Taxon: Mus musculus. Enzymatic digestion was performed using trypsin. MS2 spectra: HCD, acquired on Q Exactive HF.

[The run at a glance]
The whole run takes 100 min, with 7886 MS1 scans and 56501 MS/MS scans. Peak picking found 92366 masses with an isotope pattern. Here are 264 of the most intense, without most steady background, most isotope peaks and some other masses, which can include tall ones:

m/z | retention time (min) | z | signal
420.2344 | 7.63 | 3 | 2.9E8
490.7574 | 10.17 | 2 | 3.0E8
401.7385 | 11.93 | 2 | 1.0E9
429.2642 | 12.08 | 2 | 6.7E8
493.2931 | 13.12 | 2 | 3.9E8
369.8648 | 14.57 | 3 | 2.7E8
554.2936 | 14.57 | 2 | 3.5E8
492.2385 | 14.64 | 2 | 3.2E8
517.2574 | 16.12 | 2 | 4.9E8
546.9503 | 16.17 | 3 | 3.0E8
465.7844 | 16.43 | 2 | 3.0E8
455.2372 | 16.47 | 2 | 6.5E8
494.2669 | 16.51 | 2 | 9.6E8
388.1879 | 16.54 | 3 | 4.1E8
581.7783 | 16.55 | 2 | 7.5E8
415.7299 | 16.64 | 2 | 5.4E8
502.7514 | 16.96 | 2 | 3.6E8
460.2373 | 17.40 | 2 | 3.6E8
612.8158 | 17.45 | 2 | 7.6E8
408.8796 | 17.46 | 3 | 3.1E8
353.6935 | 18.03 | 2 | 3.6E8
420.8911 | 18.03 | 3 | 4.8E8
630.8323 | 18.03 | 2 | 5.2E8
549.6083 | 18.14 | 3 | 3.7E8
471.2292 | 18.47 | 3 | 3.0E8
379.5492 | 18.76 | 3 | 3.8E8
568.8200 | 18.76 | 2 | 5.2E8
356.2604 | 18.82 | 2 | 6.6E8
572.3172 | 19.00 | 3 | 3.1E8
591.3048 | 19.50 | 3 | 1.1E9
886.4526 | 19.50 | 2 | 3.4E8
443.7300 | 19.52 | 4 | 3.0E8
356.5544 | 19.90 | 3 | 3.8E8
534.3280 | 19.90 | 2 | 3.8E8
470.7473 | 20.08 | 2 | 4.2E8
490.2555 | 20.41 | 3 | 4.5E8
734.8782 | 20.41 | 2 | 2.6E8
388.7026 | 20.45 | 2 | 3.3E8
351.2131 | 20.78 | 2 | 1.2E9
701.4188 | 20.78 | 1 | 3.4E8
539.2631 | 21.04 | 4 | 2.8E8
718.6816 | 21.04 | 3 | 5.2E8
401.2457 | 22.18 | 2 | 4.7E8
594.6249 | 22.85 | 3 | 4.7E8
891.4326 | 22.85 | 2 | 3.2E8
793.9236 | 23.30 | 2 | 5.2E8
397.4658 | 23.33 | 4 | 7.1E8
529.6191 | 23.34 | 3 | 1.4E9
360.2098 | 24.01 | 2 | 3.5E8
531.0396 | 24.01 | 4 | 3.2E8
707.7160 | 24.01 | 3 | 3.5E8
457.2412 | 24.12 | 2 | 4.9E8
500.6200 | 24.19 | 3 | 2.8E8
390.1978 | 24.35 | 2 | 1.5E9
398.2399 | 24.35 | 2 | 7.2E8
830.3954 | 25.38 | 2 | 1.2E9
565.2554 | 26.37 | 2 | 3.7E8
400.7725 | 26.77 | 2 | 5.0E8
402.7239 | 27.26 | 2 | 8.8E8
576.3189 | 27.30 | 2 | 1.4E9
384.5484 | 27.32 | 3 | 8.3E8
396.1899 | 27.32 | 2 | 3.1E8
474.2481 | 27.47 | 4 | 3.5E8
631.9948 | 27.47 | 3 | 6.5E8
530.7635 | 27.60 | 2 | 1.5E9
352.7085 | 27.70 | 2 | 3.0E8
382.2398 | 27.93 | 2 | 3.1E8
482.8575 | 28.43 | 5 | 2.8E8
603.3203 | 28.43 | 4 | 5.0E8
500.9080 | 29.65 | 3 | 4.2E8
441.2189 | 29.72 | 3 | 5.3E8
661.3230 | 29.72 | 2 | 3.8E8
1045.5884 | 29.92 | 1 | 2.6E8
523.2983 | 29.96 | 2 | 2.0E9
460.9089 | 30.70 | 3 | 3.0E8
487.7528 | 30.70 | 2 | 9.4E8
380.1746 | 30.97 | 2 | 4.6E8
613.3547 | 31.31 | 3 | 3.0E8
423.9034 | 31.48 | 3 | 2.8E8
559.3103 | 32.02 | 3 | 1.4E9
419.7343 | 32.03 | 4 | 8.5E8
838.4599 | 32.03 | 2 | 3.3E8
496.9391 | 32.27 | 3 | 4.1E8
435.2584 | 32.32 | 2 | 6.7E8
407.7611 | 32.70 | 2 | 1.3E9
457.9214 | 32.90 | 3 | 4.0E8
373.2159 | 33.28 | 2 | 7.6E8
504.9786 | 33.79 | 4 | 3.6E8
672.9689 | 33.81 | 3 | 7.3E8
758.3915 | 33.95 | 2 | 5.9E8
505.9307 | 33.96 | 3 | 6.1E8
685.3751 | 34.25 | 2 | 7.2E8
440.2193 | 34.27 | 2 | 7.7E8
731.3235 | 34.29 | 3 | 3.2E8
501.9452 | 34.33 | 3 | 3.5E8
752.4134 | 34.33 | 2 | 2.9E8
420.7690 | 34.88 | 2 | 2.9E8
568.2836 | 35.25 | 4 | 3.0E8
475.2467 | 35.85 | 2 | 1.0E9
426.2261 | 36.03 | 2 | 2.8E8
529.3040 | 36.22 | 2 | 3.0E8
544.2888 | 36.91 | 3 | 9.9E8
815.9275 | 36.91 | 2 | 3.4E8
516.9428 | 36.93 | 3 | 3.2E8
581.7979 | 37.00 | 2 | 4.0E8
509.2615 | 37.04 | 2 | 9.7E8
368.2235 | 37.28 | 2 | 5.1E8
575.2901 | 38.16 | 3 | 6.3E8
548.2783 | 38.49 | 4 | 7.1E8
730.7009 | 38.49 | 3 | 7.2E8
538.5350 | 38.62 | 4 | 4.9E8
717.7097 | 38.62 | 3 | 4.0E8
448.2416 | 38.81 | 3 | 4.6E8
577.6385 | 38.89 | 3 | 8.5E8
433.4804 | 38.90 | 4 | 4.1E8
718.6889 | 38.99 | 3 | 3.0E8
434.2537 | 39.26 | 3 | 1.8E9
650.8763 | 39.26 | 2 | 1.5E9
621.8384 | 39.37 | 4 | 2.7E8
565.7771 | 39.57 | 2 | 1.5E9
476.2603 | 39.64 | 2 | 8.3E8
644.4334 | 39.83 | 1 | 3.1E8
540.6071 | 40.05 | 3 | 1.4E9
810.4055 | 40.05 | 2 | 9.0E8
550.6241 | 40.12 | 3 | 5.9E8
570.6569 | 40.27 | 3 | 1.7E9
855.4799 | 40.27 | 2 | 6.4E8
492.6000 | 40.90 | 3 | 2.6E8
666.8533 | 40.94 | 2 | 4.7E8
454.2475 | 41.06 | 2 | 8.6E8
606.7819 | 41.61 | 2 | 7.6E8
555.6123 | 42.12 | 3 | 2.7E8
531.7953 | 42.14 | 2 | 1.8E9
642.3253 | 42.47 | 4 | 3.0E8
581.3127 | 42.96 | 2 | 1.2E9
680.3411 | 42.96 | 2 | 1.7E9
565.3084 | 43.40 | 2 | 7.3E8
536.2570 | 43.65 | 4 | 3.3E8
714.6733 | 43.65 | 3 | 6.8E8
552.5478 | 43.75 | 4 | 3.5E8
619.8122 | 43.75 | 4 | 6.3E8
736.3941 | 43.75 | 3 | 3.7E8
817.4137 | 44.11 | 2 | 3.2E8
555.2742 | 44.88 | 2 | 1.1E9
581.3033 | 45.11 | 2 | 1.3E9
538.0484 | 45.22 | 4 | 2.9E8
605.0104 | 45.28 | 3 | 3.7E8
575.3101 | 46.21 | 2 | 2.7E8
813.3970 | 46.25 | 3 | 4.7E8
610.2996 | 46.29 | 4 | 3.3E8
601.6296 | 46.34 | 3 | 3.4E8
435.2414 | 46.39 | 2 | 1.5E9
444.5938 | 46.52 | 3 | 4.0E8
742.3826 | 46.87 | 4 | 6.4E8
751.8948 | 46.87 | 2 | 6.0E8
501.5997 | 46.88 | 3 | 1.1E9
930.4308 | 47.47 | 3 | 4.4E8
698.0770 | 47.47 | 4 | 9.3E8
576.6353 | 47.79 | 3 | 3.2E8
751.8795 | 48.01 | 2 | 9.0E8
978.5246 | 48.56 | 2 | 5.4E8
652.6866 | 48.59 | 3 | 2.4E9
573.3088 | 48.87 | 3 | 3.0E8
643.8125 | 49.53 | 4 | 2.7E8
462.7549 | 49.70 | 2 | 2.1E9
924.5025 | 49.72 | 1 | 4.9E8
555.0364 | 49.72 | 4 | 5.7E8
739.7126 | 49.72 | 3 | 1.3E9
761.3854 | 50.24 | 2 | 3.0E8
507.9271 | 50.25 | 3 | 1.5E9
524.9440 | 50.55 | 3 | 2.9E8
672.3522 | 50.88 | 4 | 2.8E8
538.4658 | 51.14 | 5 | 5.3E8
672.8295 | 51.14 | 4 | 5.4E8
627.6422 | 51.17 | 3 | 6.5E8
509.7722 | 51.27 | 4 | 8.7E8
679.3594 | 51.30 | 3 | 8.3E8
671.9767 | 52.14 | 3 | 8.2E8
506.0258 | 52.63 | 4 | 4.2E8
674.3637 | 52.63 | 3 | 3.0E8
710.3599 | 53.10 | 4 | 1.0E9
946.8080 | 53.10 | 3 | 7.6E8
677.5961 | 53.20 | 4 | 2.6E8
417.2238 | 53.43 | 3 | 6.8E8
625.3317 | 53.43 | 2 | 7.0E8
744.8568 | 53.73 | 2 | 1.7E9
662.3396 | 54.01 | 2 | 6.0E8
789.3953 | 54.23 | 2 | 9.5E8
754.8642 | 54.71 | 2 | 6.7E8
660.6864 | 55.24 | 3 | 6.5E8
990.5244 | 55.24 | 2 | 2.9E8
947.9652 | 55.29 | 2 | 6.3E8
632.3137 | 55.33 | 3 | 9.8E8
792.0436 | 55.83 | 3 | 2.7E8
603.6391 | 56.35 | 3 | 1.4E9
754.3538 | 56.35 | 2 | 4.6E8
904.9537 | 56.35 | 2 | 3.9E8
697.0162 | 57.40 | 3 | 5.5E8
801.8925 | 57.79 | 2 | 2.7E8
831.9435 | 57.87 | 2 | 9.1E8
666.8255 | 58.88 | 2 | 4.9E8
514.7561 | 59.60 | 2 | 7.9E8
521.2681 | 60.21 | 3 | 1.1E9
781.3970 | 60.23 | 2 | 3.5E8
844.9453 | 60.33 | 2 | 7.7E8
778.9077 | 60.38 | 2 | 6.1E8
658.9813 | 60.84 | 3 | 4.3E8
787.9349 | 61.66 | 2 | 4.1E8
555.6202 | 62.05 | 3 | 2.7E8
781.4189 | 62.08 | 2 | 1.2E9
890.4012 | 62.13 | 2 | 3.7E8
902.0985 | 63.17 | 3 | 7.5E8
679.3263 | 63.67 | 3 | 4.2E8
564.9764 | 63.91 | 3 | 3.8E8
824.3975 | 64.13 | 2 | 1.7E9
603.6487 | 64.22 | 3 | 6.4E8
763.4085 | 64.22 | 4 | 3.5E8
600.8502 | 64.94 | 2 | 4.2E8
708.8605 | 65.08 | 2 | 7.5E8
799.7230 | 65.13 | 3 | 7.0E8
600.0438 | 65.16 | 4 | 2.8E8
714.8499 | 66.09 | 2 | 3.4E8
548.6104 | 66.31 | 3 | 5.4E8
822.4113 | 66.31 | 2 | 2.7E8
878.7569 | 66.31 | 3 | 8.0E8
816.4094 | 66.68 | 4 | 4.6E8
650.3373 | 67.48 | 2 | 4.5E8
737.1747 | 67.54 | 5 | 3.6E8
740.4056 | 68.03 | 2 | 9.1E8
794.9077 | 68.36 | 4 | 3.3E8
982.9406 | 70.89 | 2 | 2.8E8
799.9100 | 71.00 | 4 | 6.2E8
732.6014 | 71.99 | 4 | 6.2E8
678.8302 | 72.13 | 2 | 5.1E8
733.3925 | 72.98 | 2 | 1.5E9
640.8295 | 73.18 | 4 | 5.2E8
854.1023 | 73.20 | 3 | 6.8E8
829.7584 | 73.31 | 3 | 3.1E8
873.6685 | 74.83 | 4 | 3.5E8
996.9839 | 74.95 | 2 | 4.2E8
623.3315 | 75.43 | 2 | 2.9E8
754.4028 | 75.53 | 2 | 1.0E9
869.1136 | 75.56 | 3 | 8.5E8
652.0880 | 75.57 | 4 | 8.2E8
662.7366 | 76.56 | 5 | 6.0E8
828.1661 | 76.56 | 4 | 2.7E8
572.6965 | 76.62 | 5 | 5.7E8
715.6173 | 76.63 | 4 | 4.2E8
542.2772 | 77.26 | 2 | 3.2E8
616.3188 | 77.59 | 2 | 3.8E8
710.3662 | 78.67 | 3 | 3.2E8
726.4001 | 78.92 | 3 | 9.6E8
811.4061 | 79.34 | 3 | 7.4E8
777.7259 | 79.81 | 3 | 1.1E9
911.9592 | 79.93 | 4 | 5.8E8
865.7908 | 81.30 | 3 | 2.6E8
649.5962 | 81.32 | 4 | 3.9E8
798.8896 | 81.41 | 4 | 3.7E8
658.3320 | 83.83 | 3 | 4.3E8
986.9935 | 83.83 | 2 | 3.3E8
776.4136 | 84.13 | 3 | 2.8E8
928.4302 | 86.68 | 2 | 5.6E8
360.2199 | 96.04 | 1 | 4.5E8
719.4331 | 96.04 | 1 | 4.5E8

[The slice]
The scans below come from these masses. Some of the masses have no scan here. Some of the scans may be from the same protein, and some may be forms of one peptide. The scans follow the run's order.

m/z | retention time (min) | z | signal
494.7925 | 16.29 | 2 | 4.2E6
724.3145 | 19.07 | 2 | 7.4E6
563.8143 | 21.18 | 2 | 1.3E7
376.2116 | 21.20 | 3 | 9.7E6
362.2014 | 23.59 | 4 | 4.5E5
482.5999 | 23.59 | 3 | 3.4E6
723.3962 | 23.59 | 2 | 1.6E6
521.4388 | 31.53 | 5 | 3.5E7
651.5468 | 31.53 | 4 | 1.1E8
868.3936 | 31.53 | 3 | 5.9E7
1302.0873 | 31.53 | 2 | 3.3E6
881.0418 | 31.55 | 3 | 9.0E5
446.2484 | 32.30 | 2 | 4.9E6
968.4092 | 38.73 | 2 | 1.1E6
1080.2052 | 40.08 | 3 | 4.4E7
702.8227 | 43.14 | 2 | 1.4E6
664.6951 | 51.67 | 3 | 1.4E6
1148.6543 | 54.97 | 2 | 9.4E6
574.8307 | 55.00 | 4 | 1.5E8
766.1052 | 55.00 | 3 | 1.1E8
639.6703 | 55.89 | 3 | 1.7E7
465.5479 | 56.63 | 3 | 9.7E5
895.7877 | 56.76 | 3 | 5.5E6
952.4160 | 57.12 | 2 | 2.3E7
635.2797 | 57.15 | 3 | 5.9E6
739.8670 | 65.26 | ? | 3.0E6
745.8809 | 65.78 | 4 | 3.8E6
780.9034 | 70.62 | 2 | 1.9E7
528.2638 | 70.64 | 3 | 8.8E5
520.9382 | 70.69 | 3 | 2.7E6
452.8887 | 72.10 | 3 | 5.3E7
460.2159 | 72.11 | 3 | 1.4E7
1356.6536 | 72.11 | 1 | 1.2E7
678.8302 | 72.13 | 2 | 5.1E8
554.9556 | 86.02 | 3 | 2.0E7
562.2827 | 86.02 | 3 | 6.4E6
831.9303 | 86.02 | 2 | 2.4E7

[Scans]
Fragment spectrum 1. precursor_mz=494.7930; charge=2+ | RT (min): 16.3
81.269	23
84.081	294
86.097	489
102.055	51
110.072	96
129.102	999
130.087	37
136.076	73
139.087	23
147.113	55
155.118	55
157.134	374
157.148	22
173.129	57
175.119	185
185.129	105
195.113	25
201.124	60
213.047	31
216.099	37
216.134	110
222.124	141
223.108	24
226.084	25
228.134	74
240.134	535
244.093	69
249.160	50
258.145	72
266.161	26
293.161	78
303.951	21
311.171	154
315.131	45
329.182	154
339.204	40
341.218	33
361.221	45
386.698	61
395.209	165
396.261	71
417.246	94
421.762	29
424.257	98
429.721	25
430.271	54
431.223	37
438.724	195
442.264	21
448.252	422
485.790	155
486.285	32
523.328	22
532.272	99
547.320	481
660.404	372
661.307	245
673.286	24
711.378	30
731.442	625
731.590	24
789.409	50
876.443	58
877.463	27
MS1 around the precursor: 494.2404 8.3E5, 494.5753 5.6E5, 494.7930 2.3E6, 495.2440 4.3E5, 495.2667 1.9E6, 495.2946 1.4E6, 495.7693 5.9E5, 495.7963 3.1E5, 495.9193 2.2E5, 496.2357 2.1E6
What it could be:
  EKALVSSVR: 0.99
Annotation: {"y7": 731.442, "b2-H2O": 240.134, "immonium L/I": 86.097, "y5": 547.320, "y4": 448.252, "int(AL-CO)": 157.134, "y6": 660.404, "immonium K-NH3": 84.081, "y1": 175.119, "precursor-H2O++": 485.790, "b3": 329.182, "b3-H2O": 311.171, "int(AL)": 185.129, "b4-H2O": 424.257, "b2": 258.145, "y8++": 430.271, "a1": 102.055, "y3": 361.221, "y4-NH3": 431.223, "precursor-NH3++": 486.285, "y8-NH3++": 421.762, "b5-H2O": 523.328, "b4": 442.264}

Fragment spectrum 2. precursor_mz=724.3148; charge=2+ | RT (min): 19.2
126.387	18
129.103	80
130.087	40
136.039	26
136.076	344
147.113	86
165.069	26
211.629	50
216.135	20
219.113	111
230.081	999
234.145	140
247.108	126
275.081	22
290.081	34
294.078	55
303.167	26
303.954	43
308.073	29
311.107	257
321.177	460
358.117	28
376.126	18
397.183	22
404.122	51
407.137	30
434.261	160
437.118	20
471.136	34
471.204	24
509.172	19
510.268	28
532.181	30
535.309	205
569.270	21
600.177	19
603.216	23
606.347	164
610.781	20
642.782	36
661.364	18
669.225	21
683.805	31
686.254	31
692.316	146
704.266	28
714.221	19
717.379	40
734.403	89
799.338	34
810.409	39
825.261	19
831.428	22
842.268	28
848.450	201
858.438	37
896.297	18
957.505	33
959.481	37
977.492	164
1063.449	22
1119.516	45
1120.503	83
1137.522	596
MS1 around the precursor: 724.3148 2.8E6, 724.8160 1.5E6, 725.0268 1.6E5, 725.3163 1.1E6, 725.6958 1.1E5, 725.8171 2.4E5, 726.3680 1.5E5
What it could be:
  YM[Oxidation]C[Carbamidomethyl]ENQATISSK: 0.99
Annotation: {"y10": 1137.522, "y3": 321.177, "immonium Y": 136.076, "b2": 311.107, "y5": 535.309, "y8": 848.450, "y9": 977.492, "y6": 606.347, "y4": 434.261, "precursor-CH4SO++": 692.316, "y2": 234.145, "b2-CH4SO": 247.108, "y7": 734.403, "y1": 147.113, "y10-NH3": 1120.503, "y1-H2O": 129.103, "int(C[Carbamidomethyl]EN)": 404.122, "y10-H2O": 1119.516, "y1-NH3": 130.087, "y7-NH3": 717.379, "y9-H2O": 959.481, "y11++": 642.782, "int(C[Carbamidomethyl]E)": 290.081, "b3": 471.136, "int(C[Carbamidomethyl]ENQ)": 532.181, "b3-CH4SO": 407.137, "int(M[Oxidation]C[Carbamidomethyl])": 308.073, "y3-H2O": 303.167, "b9-CH4SO": 1063.449, "y8-NH3": 831.428, "y10++": 569.270, "int(M[Oxidation]C[Carbamidomethyl]E)": 437.118, "y11-CH4SO++": 610.781, "y2-H2O": 216.135, "b6-NH3": 825.261, "b5": 714.221, "b4": 600.177, "b7-NH3": 896.297}

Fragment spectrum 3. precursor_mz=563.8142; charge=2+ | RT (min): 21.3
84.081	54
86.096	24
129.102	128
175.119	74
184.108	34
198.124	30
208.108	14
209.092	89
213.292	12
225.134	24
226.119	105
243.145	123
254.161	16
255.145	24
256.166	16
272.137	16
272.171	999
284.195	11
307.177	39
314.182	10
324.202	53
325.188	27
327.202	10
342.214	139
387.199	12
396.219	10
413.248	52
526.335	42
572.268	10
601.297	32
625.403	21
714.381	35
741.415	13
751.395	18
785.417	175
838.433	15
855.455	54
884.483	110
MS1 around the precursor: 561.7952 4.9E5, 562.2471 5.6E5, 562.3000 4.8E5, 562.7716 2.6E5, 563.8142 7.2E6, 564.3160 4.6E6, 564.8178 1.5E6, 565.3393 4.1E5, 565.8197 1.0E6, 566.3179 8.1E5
What it could be:
  NKVAIVDDPR: 0.99
Annotation: {"y2": 272.171, "y7": 785.417, "b3": 342.214, "b2": 243.145, "y8": 884.483, "b2-NH3": 226.119, "y1": 175.119, "b8": 855.455, "immonium K-NH3": 84.081, "b3-H2O": 324.202, "b4": 413.248, "b5": 526.335, "y6": 714.381, "y5": 601.297, "b3-NH3": 325.188, "b2-H2O": 225.134, "y2-NH3": 255.145, "immonium L/I": 86.096, "b6": 625.403, "y2-H2O": 254.161, "b8-NH3": 838.433, "y3": 387.199, "int(VAI)": 284.195}

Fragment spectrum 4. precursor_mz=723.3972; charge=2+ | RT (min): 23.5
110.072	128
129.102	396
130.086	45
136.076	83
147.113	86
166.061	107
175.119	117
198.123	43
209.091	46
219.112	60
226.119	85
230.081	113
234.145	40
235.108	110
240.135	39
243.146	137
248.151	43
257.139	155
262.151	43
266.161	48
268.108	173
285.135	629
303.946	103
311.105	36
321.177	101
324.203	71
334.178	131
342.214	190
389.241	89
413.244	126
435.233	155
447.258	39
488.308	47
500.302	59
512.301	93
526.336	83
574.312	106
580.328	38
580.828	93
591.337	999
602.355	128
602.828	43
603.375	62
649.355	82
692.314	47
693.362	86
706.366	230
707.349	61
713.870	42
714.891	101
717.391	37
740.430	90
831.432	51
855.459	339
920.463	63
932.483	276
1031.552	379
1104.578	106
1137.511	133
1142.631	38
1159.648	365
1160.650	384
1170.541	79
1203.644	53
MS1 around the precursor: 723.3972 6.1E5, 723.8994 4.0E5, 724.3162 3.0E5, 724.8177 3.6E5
Compared with scan 3, the neutral mass is about 319.17 Da heavier. Recurring here: scan 3's b2, b3, b5, b8 and y1. Shifted by that mass: that scan's y2 to 591.337 (y4 here), y3 to 706.366 (y5 here), y5 to 920.463 (y7 here), y7 to 1104.578 (y9 here), y8 to 1203.644 (y10 here).
What it could be:
  NKVAIVDDPRYR: 0.99
Annotation: {"y4": 591.337, "b8": 855.459, "y5": 706.366, "b3": 342.214, "b2": 243.146, "y1": 175.119, "y4-NH3": 574.312, "y9": 1104.578, "precursor-NH3++": 714.891, "b7": 740.430, "b2-NH3": 226.119, "immonium Y": 136.076, "b5": 526.336, "b3-H2O": 324.203, "y7": 920.463, "y10": 1203.644}
Probably co-isolated: FHKVTNDNLLSR (2+), giving y2 262.151, b2 285.135, b4 512.301, y6 717.391, y7 831.432, y8 932.483, y9 1031.552, y10 1159.648

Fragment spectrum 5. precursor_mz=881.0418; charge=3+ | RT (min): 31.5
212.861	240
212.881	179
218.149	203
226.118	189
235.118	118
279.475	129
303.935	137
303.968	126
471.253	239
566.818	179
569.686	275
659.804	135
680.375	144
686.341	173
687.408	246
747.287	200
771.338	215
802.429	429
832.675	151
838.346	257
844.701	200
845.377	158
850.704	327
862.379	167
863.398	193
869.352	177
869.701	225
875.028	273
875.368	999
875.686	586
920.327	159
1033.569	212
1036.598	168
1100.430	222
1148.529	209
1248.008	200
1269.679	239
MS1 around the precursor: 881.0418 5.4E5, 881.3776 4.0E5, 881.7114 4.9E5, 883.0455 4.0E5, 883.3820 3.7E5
What it could be:
  VNKEC[Carbamidomethyl]C[Carbamidomethyl]HGDLLEC[Carbamidomethyl]ADDRAELAK with a calcium ion in place of two protons (+37.947 Da); the site is not settled: 0.40
  another sequence or form: 0.60
Annotation: {"precursor-NH3+++": 875.368, "y7": 802.429, "precursor-H2O+++": 875.028, "y6": 687.408, "b4": 471.253, "b9": 1100.430, "y13++": 771.338, "y10": 1148.529, "y2": 218.149, "b12++": 747.287, "b21++": 1248.008, "b15++": 920.327}

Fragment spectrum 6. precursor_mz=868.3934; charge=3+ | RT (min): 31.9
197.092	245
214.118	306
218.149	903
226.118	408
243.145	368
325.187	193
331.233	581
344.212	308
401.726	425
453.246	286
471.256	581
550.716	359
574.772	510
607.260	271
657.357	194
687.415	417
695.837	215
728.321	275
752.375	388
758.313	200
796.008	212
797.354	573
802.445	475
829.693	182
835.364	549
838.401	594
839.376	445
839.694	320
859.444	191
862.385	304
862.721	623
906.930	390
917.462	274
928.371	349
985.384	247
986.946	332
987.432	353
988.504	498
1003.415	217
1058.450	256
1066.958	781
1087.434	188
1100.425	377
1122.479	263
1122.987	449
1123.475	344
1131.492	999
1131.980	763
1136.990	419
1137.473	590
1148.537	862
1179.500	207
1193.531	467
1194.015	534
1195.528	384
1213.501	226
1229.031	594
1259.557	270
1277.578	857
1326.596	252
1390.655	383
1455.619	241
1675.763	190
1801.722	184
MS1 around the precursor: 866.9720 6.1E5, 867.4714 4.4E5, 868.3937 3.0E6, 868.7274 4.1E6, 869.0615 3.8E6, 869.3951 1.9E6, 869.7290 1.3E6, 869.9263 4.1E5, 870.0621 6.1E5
What it could be:
  VNKEC[Carbamidomethyl]C[Carbamidomethyl]HGDLLEC[Carbamidomethyl]ADDRAELAK: 0.99
Annotation: {"y19++": 1131.492, "y2": 218.149, "y10": 1148.537, "y11": 1277.578, "y18++": 1066.958, "precursor-NH3+++": 862.721, "y15++": 838.401, "b21++": 1229.031, "y3": 331.233, "b4": 471.256, "y20+++": 797.354, "y21+++": 835.364, "y10++": 574.772, "y9": 988.504, "y7": 802.445, "b20++": 1193.531, "y19-H2O++ isotope": 1122.987, "y7++": 401.726, "y6": 687.415, "y16++": 906.930, "y13++": 752.375, "y20++": 1195.528, "y12": 1390.655, "b9": 1100.425, "int(NK)": 243.145, "b9++": 550.716, "b7": 928.371, "y17++": 986.946, "y6++": 344.212, "b2": 214.118, "precursor-H2O+++": 862.385, "b4-H2O": 453.246, "b12++": 728.321, "y8": 917.462, "b10++": 607.260, "y11-H2O": 1259.557, "y19-H2O++": 1122.479, "y18-NH3++": 1058.450, "b11": 1326.596, "b8": 985.384, "b2-NH3": 197.092, "b12": 1455.619, "b10": 1213.501, "y12++": 695.837, "b3-NH3": 325.187, "b15": 1801.722}

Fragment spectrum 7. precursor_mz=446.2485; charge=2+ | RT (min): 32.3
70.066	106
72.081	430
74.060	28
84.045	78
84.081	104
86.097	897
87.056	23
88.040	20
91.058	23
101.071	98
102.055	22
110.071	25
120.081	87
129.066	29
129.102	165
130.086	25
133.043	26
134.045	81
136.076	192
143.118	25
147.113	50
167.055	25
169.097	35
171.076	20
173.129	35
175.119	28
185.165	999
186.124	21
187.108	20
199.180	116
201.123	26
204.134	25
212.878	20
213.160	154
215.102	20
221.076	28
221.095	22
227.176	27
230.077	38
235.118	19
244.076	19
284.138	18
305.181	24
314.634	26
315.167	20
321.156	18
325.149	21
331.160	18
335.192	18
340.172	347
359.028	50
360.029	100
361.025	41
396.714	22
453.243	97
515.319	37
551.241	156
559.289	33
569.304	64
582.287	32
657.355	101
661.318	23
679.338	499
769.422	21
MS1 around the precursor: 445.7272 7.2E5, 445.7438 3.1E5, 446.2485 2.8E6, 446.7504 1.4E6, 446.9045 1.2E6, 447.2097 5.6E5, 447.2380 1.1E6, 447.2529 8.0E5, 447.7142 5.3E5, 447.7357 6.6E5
What it could be:
  VIPELNGK and a sodium ion in place of a proton (+21.982 Da), position not fixed by the fragments: 0.90
Annotation: {"a2": 185.165, "immonium L/I": 86.097, "y6": 679.338, "immonium V": 72.081, "y6++": 340.172, "y1-H2O": 129.102, "b2": 213.160, "immonium P": 70.066, "immonium K-NH3": 84.081, "y1": 147.113, "y5": 582.287, "y1-NH3": 130.086, "y2": 204.134, "immonium N": 87.056, "y7++": 396.714, "y2-H2O": 186.124, "y2-NH3": 187.108}

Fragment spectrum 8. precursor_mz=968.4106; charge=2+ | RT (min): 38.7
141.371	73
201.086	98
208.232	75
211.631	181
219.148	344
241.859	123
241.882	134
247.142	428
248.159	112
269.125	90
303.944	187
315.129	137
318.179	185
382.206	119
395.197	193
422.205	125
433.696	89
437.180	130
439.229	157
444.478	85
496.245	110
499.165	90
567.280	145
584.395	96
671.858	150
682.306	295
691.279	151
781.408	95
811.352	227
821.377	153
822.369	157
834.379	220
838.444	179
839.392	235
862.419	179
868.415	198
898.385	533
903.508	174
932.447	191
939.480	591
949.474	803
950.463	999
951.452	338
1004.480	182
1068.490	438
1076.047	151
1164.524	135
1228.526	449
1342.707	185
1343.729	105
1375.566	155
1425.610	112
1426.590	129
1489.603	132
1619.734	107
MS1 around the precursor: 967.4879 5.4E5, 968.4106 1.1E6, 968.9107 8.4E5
What it could be:
  VFAENM[Oxidation]C[Carbamidomethyl]GLSEDATM[Oxidation]TK: 0.99
Annotation: {"y8": 898.385, "y11": 1228.526, "y10": 1068.490, "b2": 247.142, "a2": 219.148, "y6": 682.306, "y7": 811.352, "y3": 395.197, "b3": 318.179, "y12": 1375.566, "b6-NH3": 691.279, "y5": 567.280, "int(AEN)": 315.129, "y11-CH4SO": 1164.524, "y13": 1489.603, "y2": 248.159, "y13-CH4SO": 1425.610, "y4": 496.245}

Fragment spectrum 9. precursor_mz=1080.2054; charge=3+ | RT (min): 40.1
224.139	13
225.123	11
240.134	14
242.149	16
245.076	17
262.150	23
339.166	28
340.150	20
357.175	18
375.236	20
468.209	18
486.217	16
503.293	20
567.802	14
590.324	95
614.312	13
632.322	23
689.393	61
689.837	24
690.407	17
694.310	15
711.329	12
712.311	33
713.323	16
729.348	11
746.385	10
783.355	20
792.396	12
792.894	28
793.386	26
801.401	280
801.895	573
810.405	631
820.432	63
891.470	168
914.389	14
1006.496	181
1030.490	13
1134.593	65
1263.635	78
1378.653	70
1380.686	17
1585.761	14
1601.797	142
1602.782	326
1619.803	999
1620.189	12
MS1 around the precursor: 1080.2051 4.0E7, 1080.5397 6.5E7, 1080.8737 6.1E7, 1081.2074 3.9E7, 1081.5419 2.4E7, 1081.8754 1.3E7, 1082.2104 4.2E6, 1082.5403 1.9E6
What it could be: no peptide assigned

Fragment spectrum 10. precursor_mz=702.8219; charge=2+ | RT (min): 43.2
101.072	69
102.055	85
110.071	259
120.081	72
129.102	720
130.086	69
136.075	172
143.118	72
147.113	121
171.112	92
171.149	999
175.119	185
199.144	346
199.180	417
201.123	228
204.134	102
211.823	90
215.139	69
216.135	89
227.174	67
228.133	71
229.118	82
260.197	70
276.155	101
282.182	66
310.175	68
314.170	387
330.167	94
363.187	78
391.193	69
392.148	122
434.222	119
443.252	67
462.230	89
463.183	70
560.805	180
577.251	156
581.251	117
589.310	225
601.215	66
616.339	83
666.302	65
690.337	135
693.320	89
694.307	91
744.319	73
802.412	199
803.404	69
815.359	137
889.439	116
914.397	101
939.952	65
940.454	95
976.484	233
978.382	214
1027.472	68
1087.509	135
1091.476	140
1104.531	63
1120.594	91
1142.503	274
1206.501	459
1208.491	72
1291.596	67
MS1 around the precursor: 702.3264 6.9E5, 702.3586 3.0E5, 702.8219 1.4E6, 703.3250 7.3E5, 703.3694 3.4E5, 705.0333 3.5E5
What it could be:
  VVDLM[Dioxidation]AYM[Oxidation]ASKE: 0.90
Annotation: {"a2": 171.149, "y10": 1206.501, "b3": 314.170, "b2": 199.144, "y10-CH4SO": 1142.503, "y8": 978.382, "immonium Y": 136.075, "y9": 1091.476, "y7": 815.359, "int(DLM[Dioxidation])": 392.148, "y4": 434.222, "y8-CH4SO": 914.397, "y2": 276.155, "precursor-NH3++": 694.307, "immonium E": 102.055, "y3": 363.187, "y6": 744.319, "int(DLM[Dioxidation]A)": 463.183, "y9-CH4SO": 1027.472}

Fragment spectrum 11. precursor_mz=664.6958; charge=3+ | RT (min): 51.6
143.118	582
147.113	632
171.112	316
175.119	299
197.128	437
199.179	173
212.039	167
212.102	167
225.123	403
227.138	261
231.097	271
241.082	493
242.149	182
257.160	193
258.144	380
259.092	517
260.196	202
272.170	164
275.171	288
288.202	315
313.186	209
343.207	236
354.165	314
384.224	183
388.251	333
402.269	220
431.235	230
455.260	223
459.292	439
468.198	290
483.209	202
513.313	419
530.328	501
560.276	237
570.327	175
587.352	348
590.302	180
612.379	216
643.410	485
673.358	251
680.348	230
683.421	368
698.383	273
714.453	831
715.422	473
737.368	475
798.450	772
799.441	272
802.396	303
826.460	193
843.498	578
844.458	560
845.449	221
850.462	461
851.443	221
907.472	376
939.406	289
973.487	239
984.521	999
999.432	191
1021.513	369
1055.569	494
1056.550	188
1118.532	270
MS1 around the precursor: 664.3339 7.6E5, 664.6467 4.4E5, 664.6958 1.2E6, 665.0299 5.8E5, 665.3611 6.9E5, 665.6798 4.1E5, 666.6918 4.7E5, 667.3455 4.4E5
What it could be:
  AVGPHQFLGNQEAIQAAIK: 0.99
Annotation: {"y7": 714.453, "y1": 147.113, "a2": 143.118, "y8": 843.498, "y5": 530.328, "y6": 643.410, "b7": 737.368, "b8": 850.462, "b9": 907.472, "b10": 1021.513, "b2": 171.112, "int(PHQFLG)": 680.348, "y4": 402.269, "int(AIQ)": 313.186, "y2": 260.196, "y8-NH3": 826.460, "y5-NH3++": 257.160, "int(AIQA)": 384.224, "b6": 590.302}

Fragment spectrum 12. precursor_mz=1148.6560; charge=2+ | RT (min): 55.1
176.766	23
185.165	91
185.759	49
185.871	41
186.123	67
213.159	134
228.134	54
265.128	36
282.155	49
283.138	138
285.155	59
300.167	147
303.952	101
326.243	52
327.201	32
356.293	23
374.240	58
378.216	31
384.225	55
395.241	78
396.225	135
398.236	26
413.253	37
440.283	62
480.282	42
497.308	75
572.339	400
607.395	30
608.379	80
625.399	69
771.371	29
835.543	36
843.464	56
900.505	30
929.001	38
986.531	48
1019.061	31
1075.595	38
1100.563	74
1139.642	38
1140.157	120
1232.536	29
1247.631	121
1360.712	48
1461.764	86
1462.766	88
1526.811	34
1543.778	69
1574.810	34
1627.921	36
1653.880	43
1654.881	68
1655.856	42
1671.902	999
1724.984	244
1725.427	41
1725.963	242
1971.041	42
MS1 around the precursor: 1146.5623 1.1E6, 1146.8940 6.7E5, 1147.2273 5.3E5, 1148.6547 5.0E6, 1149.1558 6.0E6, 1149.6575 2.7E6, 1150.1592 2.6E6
What it could be:
  LVINGKPITIFQERDPTNIK: 0.99
Annotation: {"y14": 1671.902, "y5": 572.339, "b15": 1724.984, "int(NGK)": 300.167, "b2": 213.159, "y10": 1247.631, "a2": 185.165, "y12 isotope": 1462.766, "y12": 1461.764, "b6-NH3": 608.379, "b5": 497.308, "y9": 1100.563, "b6": 625.399, "y14-NH3": 1654.881, "int(GK)": 186.123, "b4": 440.283, "int(ING)": 285.155, "y3": 374.240, "y7": 843.464, "int(VING)": 384.225, "int(IN)": 228.134, "b3": 326.243, "y11": 1360.712, "y14-H2O": 1653.880, "y17": 1971.041, "b5-NH3": 480.282, "b19++": 1075.595, "precursor-H2O++": 1139.642, "y16++": 929.001, "b8": 835.543, "int(VIN)": 327.201, "b18++": 1019.061, "b6-H2O": 607.395, "y15++": 900.505}

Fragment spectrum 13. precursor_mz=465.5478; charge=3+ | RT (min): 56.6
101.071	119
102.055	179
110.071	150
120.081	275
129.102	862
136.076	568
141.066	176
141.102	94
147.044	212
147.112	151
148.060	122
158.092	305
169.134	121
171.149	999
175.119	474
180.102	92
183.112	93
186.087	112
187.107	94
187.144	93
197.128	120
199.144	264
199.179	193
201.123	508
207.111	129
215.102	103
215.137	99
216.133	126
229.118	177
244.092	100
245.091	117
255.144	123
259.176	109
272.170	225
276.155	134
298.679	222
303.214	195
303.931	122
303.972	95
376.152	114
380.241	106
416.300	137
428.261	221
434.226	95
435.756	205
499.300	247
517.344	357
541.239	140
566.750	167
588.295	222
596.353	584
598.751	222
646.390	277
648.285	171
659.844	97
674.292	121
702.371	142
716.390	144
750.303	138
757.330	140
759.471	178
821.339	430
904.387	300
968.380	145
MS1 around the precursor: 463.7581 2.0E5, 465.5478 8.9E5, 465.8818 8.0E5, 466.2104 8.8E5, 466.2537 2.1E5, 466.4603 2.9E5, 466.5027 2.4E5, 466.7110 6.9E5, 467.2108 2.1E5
What it could be: no confident match

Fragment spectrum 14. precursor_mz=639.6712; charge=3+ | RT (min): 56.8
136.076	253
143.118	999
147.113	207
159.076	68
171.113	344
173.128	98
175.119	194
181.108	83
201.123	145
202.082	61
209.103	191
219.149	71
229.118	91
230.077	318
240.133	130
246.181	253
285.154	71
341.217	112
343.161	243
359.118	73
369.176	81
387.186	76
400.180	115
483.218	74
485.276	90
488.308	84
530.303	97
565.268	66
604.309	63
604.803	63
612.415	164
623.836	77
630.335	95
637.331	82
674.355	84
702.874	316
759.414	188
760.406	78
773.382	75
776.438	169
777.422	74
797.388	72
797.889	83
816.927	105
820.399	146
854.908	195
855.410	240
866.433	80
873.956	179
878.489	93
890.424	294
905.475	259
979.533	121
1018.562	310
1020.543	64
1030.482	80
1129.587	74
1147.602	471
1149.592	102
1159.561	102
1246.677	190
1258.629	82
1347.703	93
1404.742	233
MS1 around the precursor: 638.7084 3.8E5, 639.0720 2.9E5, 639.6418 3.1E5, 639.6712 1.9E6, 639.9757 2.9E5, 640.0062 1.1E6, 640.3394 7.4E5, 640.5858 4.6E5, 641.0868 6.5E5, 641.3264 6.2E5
What it could be:
  AVNDLGTVEIEC[Carbamidomethyl]KLEVK: 0.99
Annotation: {"a2": 143.118, "y9": 1147.602, "b2": 171.113, "int(ND)": 230.077, "y12++": 702.874, "y8": 1018.562, "y7": 905.475, "y2": 246.181, "int(NDL)": 343.161, "y12": 1404.742, "y1": 147.113, "y10": 1246.677, "y13++": 759.414, "y15++": 873.956, "y6": 776.438, "int(TV)": 201.123, "b4": 400.180, "y14++": 816.927, "int(TV-CO)": 173.128, "y11": 1347.703, "int(DL)": 229.118, "y11++": 674.355, "y4": 488.308, "y10++": 623.836, "int(DLGT)": 387.186, "y9-H2O": 1129.587, "b3": 285.154, "int(GT)": 159.076, "int(ND-CO)": 202.082}

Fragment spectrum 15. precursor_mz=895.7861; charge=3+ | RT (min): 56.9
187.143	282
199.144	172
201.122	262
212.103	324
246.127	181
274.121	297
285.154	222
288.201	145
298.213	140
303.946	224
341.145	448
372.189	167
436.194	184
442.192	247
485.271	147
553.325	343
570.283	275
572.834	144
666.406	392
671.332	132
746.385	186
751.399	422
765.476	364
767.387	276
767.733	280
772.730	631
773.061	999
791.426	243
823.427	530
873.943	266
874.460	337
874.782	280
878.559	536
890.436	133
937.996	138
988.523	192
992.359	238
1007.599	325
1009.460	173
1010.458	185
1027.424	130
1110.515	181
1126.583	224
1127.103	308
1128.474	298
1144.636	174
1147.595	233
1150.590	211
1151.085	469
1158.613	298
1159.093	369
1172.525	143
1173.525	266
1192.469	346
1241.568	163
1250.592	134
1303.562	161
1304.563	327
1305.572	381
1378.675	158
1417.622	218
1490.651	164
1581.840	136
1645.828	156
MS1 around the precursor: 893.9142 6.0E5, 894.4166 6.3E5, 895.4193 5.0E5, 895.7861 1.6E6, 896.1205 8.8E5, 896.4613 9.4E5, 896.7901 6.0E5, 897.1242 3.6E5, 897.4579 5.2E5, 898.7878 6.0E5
What it could be:
  C[Carbamidomethyl]IVPNEN[Deamidated]KTPGVM[Oxidation]DSFLVLHQLR via the M+1 peak: 0.35
  C[Carbamidomethyl]IVPN[Deamidated]ENKTPGVM[Oxidation]DSFLVLHQLR via the M+1 peak: 0.30
  C[Carbamidomethyl]IVPNENKTPGVM[Oxidation]DSFLVLHQLR via the M+2 peak: 0.05
  another sequence or form: 0.30
Annotation under the best match: {"y7": 878.559, "y5": 666.406, "y6": 765.476, "y4": 553.325, "b2": 274.121, "y20-H2O++": 1147.595, "a2": 246.127, "y2": 288.201}

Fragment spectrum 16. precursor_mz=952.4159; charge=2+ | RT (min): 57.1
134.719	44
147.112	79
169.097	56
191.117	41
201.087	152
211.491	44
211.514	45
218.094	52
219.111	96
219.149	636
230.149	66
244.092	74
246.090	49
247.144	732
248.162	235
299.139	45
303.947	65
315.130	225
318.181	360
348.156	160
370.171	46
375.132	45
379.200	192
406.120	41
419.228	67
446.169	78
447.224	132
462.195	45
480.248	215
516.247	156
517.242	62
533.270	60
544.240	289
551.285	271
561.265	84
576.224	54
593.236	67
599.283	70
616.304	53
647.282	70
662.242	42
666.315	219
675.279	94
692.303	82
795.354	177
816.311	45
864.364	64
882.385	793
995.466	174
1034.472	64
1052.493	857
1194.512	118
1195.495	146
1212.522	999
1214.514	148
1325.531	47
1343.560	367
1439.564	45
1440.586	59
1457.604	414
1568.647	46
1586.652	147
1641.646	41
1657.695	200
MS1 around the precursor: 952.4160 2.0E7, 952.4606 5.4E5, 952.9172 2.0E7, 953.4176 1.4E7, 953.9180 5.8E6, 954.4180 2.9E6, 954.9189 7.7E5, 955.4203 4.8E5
Relative to scan 8, the neutral mass is about 31.99 Da lighter. Recurring here: scan 8's b2, b3 and y2. Moved by the same mass: that scan's y12 to 1343.560, y13 to 1457.604.
What it could be:
  VFAENMC[Carbamidomethyl]GLSEDATMTK: 0.99
Annotation: {"y11": 1212.522, "y10": 1052.493, "y8": 882.385, "b2": 247.144, "a2": 219.149, "y13": 1457.604, "y12": 1343.560, "b3": 318.181, "b5-NH3": 544.240, "y5": 551.285, "y2": 248.162, "int(AEN)": 315.130, "y6": 666.315, "y4": 480.248, "y15": 1657.695, "y3": 379.200, "y7": 795.354, "y9": 995.466, "int(FAE)": 348.156, "int(AE)": 201.087, "y14": 1586.652, "y11-NH3": 1195.495, "b4": 447.224, "y11-H2O": 1194.512, "int(FA)": 219.111, "b6-NH3": 675.279, "b5": 561.265, "b6": 692.303, "y1": 147.112, "int(AENM)": 446.169, "int(EN)": 244.092, "a4": 419.228, "y2-H2O": 230.149, "y10-H2O": 1034.472, "y5-H2O": 533.270, "y13-NH3": 1440.586, "int(NM-CO)": 218.094, "int(NM)": 246.090, "y14-H2O": 1568.647, "int(ENM)": 375.132, "int(FAEN)": 462.195, "int(NMC[Carbamidomethyl])": 406.120, "int(FA-CO)": 191.117}

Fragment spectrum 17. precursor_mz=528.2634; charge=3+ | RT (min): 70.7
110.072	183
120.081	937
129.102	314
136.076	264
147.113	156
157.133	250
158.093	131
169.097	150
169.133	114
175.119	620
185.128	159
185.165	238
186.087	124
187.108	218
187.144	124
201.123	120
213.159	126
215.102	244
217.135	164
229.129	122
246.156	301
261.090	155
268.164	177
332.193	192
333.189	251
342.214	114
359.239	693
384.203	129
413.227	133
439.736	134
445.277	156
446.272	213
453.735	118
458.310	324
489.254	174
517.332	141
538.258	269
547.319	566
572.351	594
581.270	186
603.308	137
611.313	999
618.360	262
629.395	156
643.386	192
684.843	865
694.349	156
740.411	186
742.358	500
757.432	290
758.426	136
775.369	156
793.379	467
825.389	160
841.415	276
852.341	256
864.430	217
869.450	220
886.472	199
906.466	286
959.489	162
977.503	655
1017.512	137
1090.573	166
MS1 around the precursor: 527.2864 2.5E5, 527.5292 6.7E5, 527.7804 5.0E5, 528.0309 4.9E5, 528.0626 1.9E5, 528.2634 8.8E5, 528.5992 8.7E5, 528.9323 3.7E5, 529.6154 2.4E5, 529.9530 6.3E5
What it could be:
  VDFPQDQLATLTGR plus a sodium ion in place of a proton (+21.982 Da), site not determined: 0.90
Annotation: {"y11++": 611.313, "immonium F": 120.081, "y12++": 684.843, "y1": 175.119, "y5": 547.319, "y13++": 742.358, "y6": 618.360, "b7": 852.341, "y3": 333.189, "b2": 215.102, "a2": 187.108, "y4": 446.272, "y1-NH3": 158.093}

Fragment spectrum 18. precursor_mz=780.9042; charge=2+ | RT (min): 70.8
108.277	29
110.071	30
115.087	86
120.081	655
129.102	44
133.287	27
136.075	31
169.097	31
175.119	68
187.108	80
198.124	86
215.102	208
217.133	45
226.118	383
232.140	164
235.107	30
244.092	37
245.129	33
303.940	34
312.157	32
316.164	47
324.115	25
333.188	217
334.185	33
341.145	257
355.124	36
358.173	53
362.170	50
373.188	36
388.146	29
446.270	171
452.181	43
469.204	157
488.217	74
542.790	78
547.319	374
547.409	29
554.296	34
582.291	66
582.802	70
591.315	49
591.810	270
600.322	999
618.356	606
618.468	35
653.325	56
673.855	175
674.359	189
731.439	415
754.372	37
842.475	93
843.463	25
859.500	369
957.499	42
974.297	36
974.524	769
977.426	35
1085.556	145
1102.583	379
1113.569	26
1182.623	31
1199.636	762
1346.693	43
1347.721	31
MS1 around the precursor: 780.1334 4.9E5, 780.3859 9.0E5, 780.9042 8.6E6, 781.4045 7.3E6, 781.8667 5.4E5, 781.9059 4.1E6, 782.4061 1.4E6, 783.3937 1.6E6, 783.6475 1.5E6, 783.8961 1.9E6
Against scan 17, this peptide measures about 21.97 Da lighter. Shared peaks include that scan's b2, y1, y3, y4, y5 and y6. Moved by the same mass, divided by the ion's charge: that scan's y11++ to 600.322, y12++ to 673.855.
What it could be:
  VDFPQDQLATLTGR: 0.99
Annotation: {"y11++": 600.322, "y9": 974.524, "y11": 1199.636, "immonium F": 120.081, "y6": 618.356, "y7": 731.439, "int(PQ)": 226.118, "y10": 1102.583, "y5": 547.319, "y8": 859.500, "y11-NH3++": 591.810, "int(PQD)": 341.145, "y3": 333.188, "b2": 215.102, "y12++ isotope": 674.359, "y12++": 673.855, "y4": 446.270, "y2": 232.140, "int(PQDQ)": 469.204, "y10-NH3": 1085.556, "y8-NH3": 842.475, "int(PQ-CO)": 198.124, "a2": 187.108, "y10-H2O++": 542.790, "y1": 175.119, "int(PQDQL)": 582.291, "int(PQDQLA)": 653.325, "b3": 362.170, "y11-H2O++": 591.315, "y3-NH3": 316.164, "int(FP-CO)": 217.133, "y12": 1346.693, "y9-NH3": 957.499, "int(QD)": 244.092, "int(FPQ)": 373.188, "int(FP)": 245.129}

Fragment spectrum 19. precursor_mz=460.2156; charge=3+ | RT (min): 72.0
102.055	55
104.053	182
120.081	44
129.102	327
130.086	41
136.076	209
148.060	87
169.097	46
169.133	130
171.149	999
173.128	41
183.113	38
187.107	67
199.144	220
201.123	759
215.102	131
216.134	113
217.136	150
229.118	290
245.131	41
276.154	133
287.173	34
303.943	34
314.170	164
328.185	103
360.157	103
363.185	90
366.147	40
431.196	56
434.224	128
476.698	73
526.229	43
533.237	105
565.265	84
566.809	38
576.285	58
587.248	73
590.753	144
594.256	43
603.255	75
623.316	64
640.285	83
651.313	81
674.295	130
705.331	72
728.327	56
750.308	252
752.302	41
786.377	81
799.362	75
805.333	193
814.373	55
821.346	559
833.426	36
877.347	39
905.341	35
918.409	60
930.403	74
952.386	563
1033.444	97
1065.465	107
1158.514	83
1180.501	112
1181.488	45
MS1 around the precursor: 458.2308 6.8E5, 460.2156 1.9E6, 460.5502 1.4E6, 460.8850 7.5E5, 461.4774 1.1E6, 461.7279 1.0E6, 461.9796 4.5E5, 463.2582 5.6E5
What it could be: no confident match

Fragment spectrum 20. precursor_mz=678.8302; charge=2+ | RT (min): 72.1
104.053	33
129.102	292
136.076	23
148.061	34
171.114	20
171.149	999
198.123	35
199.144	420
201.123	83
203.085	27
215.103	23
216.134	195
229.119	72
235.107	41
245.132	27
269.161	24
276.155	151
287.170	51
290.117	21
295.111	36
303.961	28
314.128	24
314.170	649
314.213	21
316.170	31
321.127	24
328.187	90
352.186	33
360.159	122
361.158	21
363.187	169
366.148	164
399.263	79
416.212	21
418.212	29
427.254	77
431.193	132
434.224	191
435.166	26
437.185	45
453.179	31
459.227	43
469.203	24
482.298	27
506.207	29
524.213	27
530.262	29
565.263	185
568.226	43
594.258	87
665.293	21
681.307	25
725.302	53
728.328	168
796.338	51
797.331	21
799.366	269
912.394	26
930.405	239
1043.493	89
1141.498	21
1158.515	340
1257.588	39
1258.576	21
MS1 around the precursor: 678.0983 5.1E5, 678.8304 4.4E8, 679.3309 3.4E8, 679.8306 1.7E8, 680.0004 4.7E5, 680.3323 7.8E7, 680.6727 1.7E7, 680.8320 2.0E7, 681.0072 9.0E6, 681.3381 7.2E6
Against scan 10, this peptide measures about 47.98 Da lighter. Recurring here: scan 10's b2, b3, y2, y3 and y4. Moved by the same mass: that scan's y8 to 930.405, y9 to 1043.493, y10 to 1158.515.
What it could be:
  VVDLMAYMASKE: 0.99
Annotation: {"a2": 171.149, "b3": 314.170, "b2": 199.144, "y10": 1158.515, "y7": 799.366, "y8": 930.405, "int(SK)": 216.134, "y4": 434.224, "y5": 565.263, "y3": 363.187, "y6": 728.328, "int(MAY)": 366.148, "y2": 276.155, "int(DLMA)": 431.193, "int(DLM)": 360.159, "int(VDL)": 328.187, "y9": 1043.493, "int(DL-CO)": 201.123, "a4": 399.263, "b4": 427.254, "int(DL)": 229.119, "int(ASK)": 287.170, "int(AYMA)": 437.185, "int(VDLM)": 459.227, "int(AY)": 235.107, "y11": 1257.588, "int(YM)": 295.111, "int(SK-H2O)": 198.123, "y1": 148.061, "immonium M": 104.053, "int(LMA)": 316.170, "int(YMAS)": 453.179, "int(MASK)": 418.212, "int(MA)": 203.085, "int(LM)": 245.132, "y8-H2O": 912.394, "int(ASK-H2O)": 269.161, "immonium Y": 136.076, "int(VD)": 215.103, "y4-H2O": 416.212, "int(MAS)": 290.117, "y10-NH3": 1141.498}

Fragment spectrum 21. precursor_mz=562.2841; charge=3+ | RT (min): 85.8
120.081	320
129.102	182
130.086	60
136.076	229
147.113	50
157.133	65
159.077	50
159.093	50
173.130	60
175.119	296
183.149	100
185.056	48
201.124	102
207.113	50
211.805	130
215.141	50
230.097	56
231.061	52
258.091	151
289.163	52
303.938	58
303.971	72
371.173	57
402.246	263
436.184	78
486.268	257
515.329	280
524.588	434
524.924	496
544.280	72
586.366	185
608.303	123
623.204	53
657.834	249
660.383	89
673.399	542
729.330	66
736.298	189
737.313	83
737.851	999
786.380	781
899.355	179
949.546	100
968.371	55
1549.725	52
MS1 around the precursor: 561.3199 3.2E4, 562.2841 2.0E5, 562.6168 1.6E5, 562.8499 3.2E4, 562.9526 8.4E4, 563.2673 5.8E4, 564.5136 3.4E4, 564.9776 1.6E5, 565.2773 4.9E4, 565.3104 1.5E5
What it could be:
  LPC[Carbamidomethyl]VEDYLSAILNR plus a sodium ion in place of a proton (+21.982 Da), site not determined: 0.90
Annotation: {"y12++": 737.851, "y13++": 786.380, "y6": 673.399, "y13+++ isotope": 524.924, "y13+++": 524.588, "y1": 175.119, "y4": 515.329, "y3": 402.246, "y11++": 657.834, "immonium Y": 136.076, "b6": 736.298, "y5": 586.366, "b7": 899.355, "int(PC[Carbamidomethyl])": 258.091, "y10++": 608.303, "int(LS)": 201.124, "y8": 949.546, "a2": 183.149, "int(LS-CO)": 173.130, "b3": 371.173, "int(PC[Carbamidomethyl]-CO)": 230.097, "y2": 289.163, "int(SA)": 159.077}

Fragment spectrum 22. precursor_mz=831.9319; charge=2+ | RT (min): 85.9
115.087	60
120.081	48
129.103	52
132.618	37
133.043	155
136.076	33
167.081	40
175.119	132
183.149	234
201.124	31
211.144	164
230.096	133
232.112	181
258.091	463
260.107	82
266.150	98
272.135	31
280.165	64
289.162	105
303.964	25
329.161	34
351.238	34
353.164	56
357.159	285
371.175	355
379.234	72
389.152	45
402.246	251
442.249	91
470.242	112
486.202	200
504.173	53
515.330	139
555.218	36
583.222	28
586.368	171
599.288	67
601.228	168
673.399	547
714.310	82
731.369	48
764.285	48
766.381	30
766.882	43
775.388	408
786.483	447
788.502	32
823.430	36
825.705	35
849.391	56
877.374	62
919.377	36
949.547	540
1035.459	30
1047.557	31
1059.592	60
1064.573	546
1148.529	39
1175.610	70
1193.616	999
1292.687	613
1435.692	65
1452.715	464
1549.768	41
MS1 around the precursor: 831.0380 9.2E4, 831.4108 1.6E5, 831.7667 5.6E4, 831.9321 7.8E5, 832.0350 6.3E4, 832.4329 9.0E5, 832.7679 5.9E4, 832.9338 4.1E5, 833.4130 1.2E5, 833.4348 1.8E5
Relative to scan 21, the neutral mass is about 21.98 Da lighter. Shared peaks include that scan's b3, y1, y2, y3, y4, y5, y6 and y8. Moved by the same mass, divided by the ion's charge: that scan's b6 to 714.310, b7 to 877.374, y13++ to 775.388.
What it could be:
  LPC[Carbamidomethyl]VEDYLSAILNR: 0.99
Annotation: {"y10": 1193.616, "y11": 1292.687, "y6": 673.399, "y9": 1064.573, "y8": 949.547, "y12": 1452.715, "int(PC[Carbamidomethyl])": 258.091, "y7": 786.483, "y13++": 775.388, "b3": 371.175, "int(PC[Carbamidomethyl]V)": 357.159, "y3": 402.246, "a2": 183.149, "int(PC[Carbamidomethyl]VE)": 486.202, "int(C[Carbamidomethyl]V-CO)": 232.112, "y5": 586.368, "int(PC[Carbamidomethyl]VED)": 601.228, "b2": 211.144, "immonium C(cam)": 133.043, "y4": 515.330, "int(PC[Carbamidomethyl]-CO)": 230.096, "y1": 175.119, "b4": 470.242, "y2": 289.162, "a4": 442.249, "b6": 714.310, "int(C[Carbamidomethyl]V)": 260.107, "y10-H2O": 1175.610, "b5": 599.288, "y12-NH3": 1435.692, "b7": 877.374, "b3-H2O": 353.164, "int(C[Carbamidomethyl]VED)": 504.173, "int(C[Carbamidomethyl]VE)": 389.152, "y13-NH3++": 766.882, "y13": 1549.768, "b10": 1148.529, "immonium Y": 136.076, "y2-NH3": 272.135, "int(LS)": 201.124, "y13-H2O++": 766.381}

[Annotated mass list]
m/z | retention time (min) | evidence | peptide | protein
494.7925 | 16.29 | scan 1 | EKALVSSVR | Alb
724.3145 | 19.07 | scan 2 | YM[Oxidation]C[Carbamidomethyl]ENQATISSK | Alb
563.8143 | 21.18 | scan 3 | NKVAIVDDPR | Mybpc1
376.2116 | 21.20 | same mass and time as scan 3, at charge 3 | NKVAIVDDPR | Mybpc1
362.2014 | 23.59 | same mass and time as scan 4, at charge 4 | NKVAIVDDPRYR | Mybpc1
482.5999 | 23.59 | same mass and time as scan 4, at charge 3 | NKVAIVDDPRYR | Mybpc1
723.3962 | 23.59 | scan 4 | NKVAIVDDPRYR | Mybpc1
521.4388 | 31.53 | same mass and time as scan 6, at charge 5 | VNKEC[Carbamidomethyl]C[Carbamidomethyl]HGDLLEC[Carbamidomethyl]ADDRAELAK | Alb
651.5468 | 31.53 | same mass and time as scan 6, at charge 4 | VNKEC[Carbamidomethyl]C[Carbamidomethyl]HGDLLEC[Carbamidomethyl]ADDRAELAK | Alb
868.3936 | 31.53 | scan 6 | VNKEC[Carbamidomethyl]C[Carbamidomethyl]HGDLLEC[Carbamidomethyl]ADDRAELAK | Alb
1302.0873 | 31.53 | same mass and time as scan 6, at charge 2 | VNKEC[Carbamidomethyl]C[Carbamidomethyl]HGDLLEC[Carbamidomethyl]ADDRAELAK | Alb
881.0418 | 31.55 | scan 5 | VNKEC[Carbamidomethyl]C[Carbamidomethyl]HGDLLEC[Carbamidomethyl]ADDRAELAK, carrying a calcium ion in place of two protons (+37.947 Da) at an undetermined site (only a guess) | Alb, if the peptide is right
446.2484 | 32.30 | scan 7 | VIPELNGK and a sodium ion in place of a proton (+21.982 Da), position not fixed by the fragments | Gapdh
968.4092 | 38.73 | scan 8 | VFAENM[Oxidation]C[Carbamidomethyl]GLSEDATM[Oxidation]TK | Mybpc1
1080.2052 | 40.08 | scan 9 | unknown | -
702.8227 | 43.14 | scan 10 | VVDLM[Dioxidation]AYM[Oxidation]ASKE | Gapdh
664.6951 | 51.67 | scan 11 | AVGPHQFLGNQEAIQAAIK | Bpgm
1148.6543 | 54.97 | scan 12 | LVINGKPITIFQERDPTNIK | Gapdh
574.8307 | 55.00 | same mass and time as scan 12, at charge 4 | LVINGKPITIFQERDPTNIK | Gapdh
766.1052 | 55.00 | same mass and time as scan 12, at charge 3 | LVINGKPITIFQERDPTNIK | Gapdh
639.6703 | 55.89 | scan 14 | AVNDLGTVEIEC[Carbamidomethyl]KLEVK | Mybpc1
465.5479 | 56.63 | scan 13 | unknown | -
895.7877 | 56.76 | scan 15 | C[Carbamidomethyl]IVPNEN[Deamidated]KTPGVM[Oxidation]DSFLVLHQLR via the M+1 peak (only a guess) | Myh7b, if the peptide is right
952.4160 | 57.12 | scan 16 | VFAENMC[Carbamidomethyl]GLSEDATMTK | Mybpc1
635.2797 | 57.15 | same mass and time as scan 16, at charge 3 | VFAENMC[Carbamidomethyl]GLSEDATMTK | Mybpc1
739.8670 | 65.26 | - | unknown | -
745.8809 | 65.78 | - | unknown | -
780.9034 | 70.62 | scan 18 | VDFPQDQLATLTGR | Mdh2
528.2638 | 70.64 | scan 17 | VDFPQDQLATLTGR with a sodium ion in place of a proton (+21.982 Da); the site is not settled | Mdh2
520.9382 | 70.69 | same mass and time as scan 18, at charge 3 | VDFPQDQLATLTGR | Mdh2
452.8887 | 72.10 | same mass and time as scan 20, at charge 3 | VVDLMAYMASKE | Gapdh
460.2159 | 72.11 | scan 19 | unknown | -
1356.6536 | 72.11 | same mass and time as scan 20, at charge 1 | VVDLMAYMASKE | Gapdh
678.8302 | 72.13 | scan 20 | VVDLMAYMASKE | Gapdh
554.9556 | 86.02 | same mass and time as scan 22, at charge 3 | LPC[Carbamidomethyl]VEDYLSAILNR | Alb
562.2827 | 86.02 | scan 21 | LPC[Carbamidomethyl]VEDYLSAILNR with a sodium ion in place of a proton (+21.982 Da); the site is not settled | Alb
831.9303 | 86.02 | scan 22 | LPC[Carbamidomethyl]VEDYLSAILNR | Alb

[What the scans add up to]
- Scans 1, 2, 6, 21 and 22: 4 peptides of Albumin (Alb, P07724). These scans cover residues 211-219, 265-298 and 470-483 of its 608 residues. Scan 5 may belong here too.
- Scans 3, 4, 8, 14 and 16: 4 peptides of Myosin-binding protein C, slow-type (Mybpc1, A0A571BEN1). These scans cover residues 974-990, 1052-1063 and 1090-1106 of its 1139 residues.
- Scans 7, 10, 12 and 20: 3 peptides of Glyceraldehyde-3-phosphate dehydrogenase (Gapdh, P16858). These scans cover residues 65-84, 218-225 and 322-333 of its 333 residues.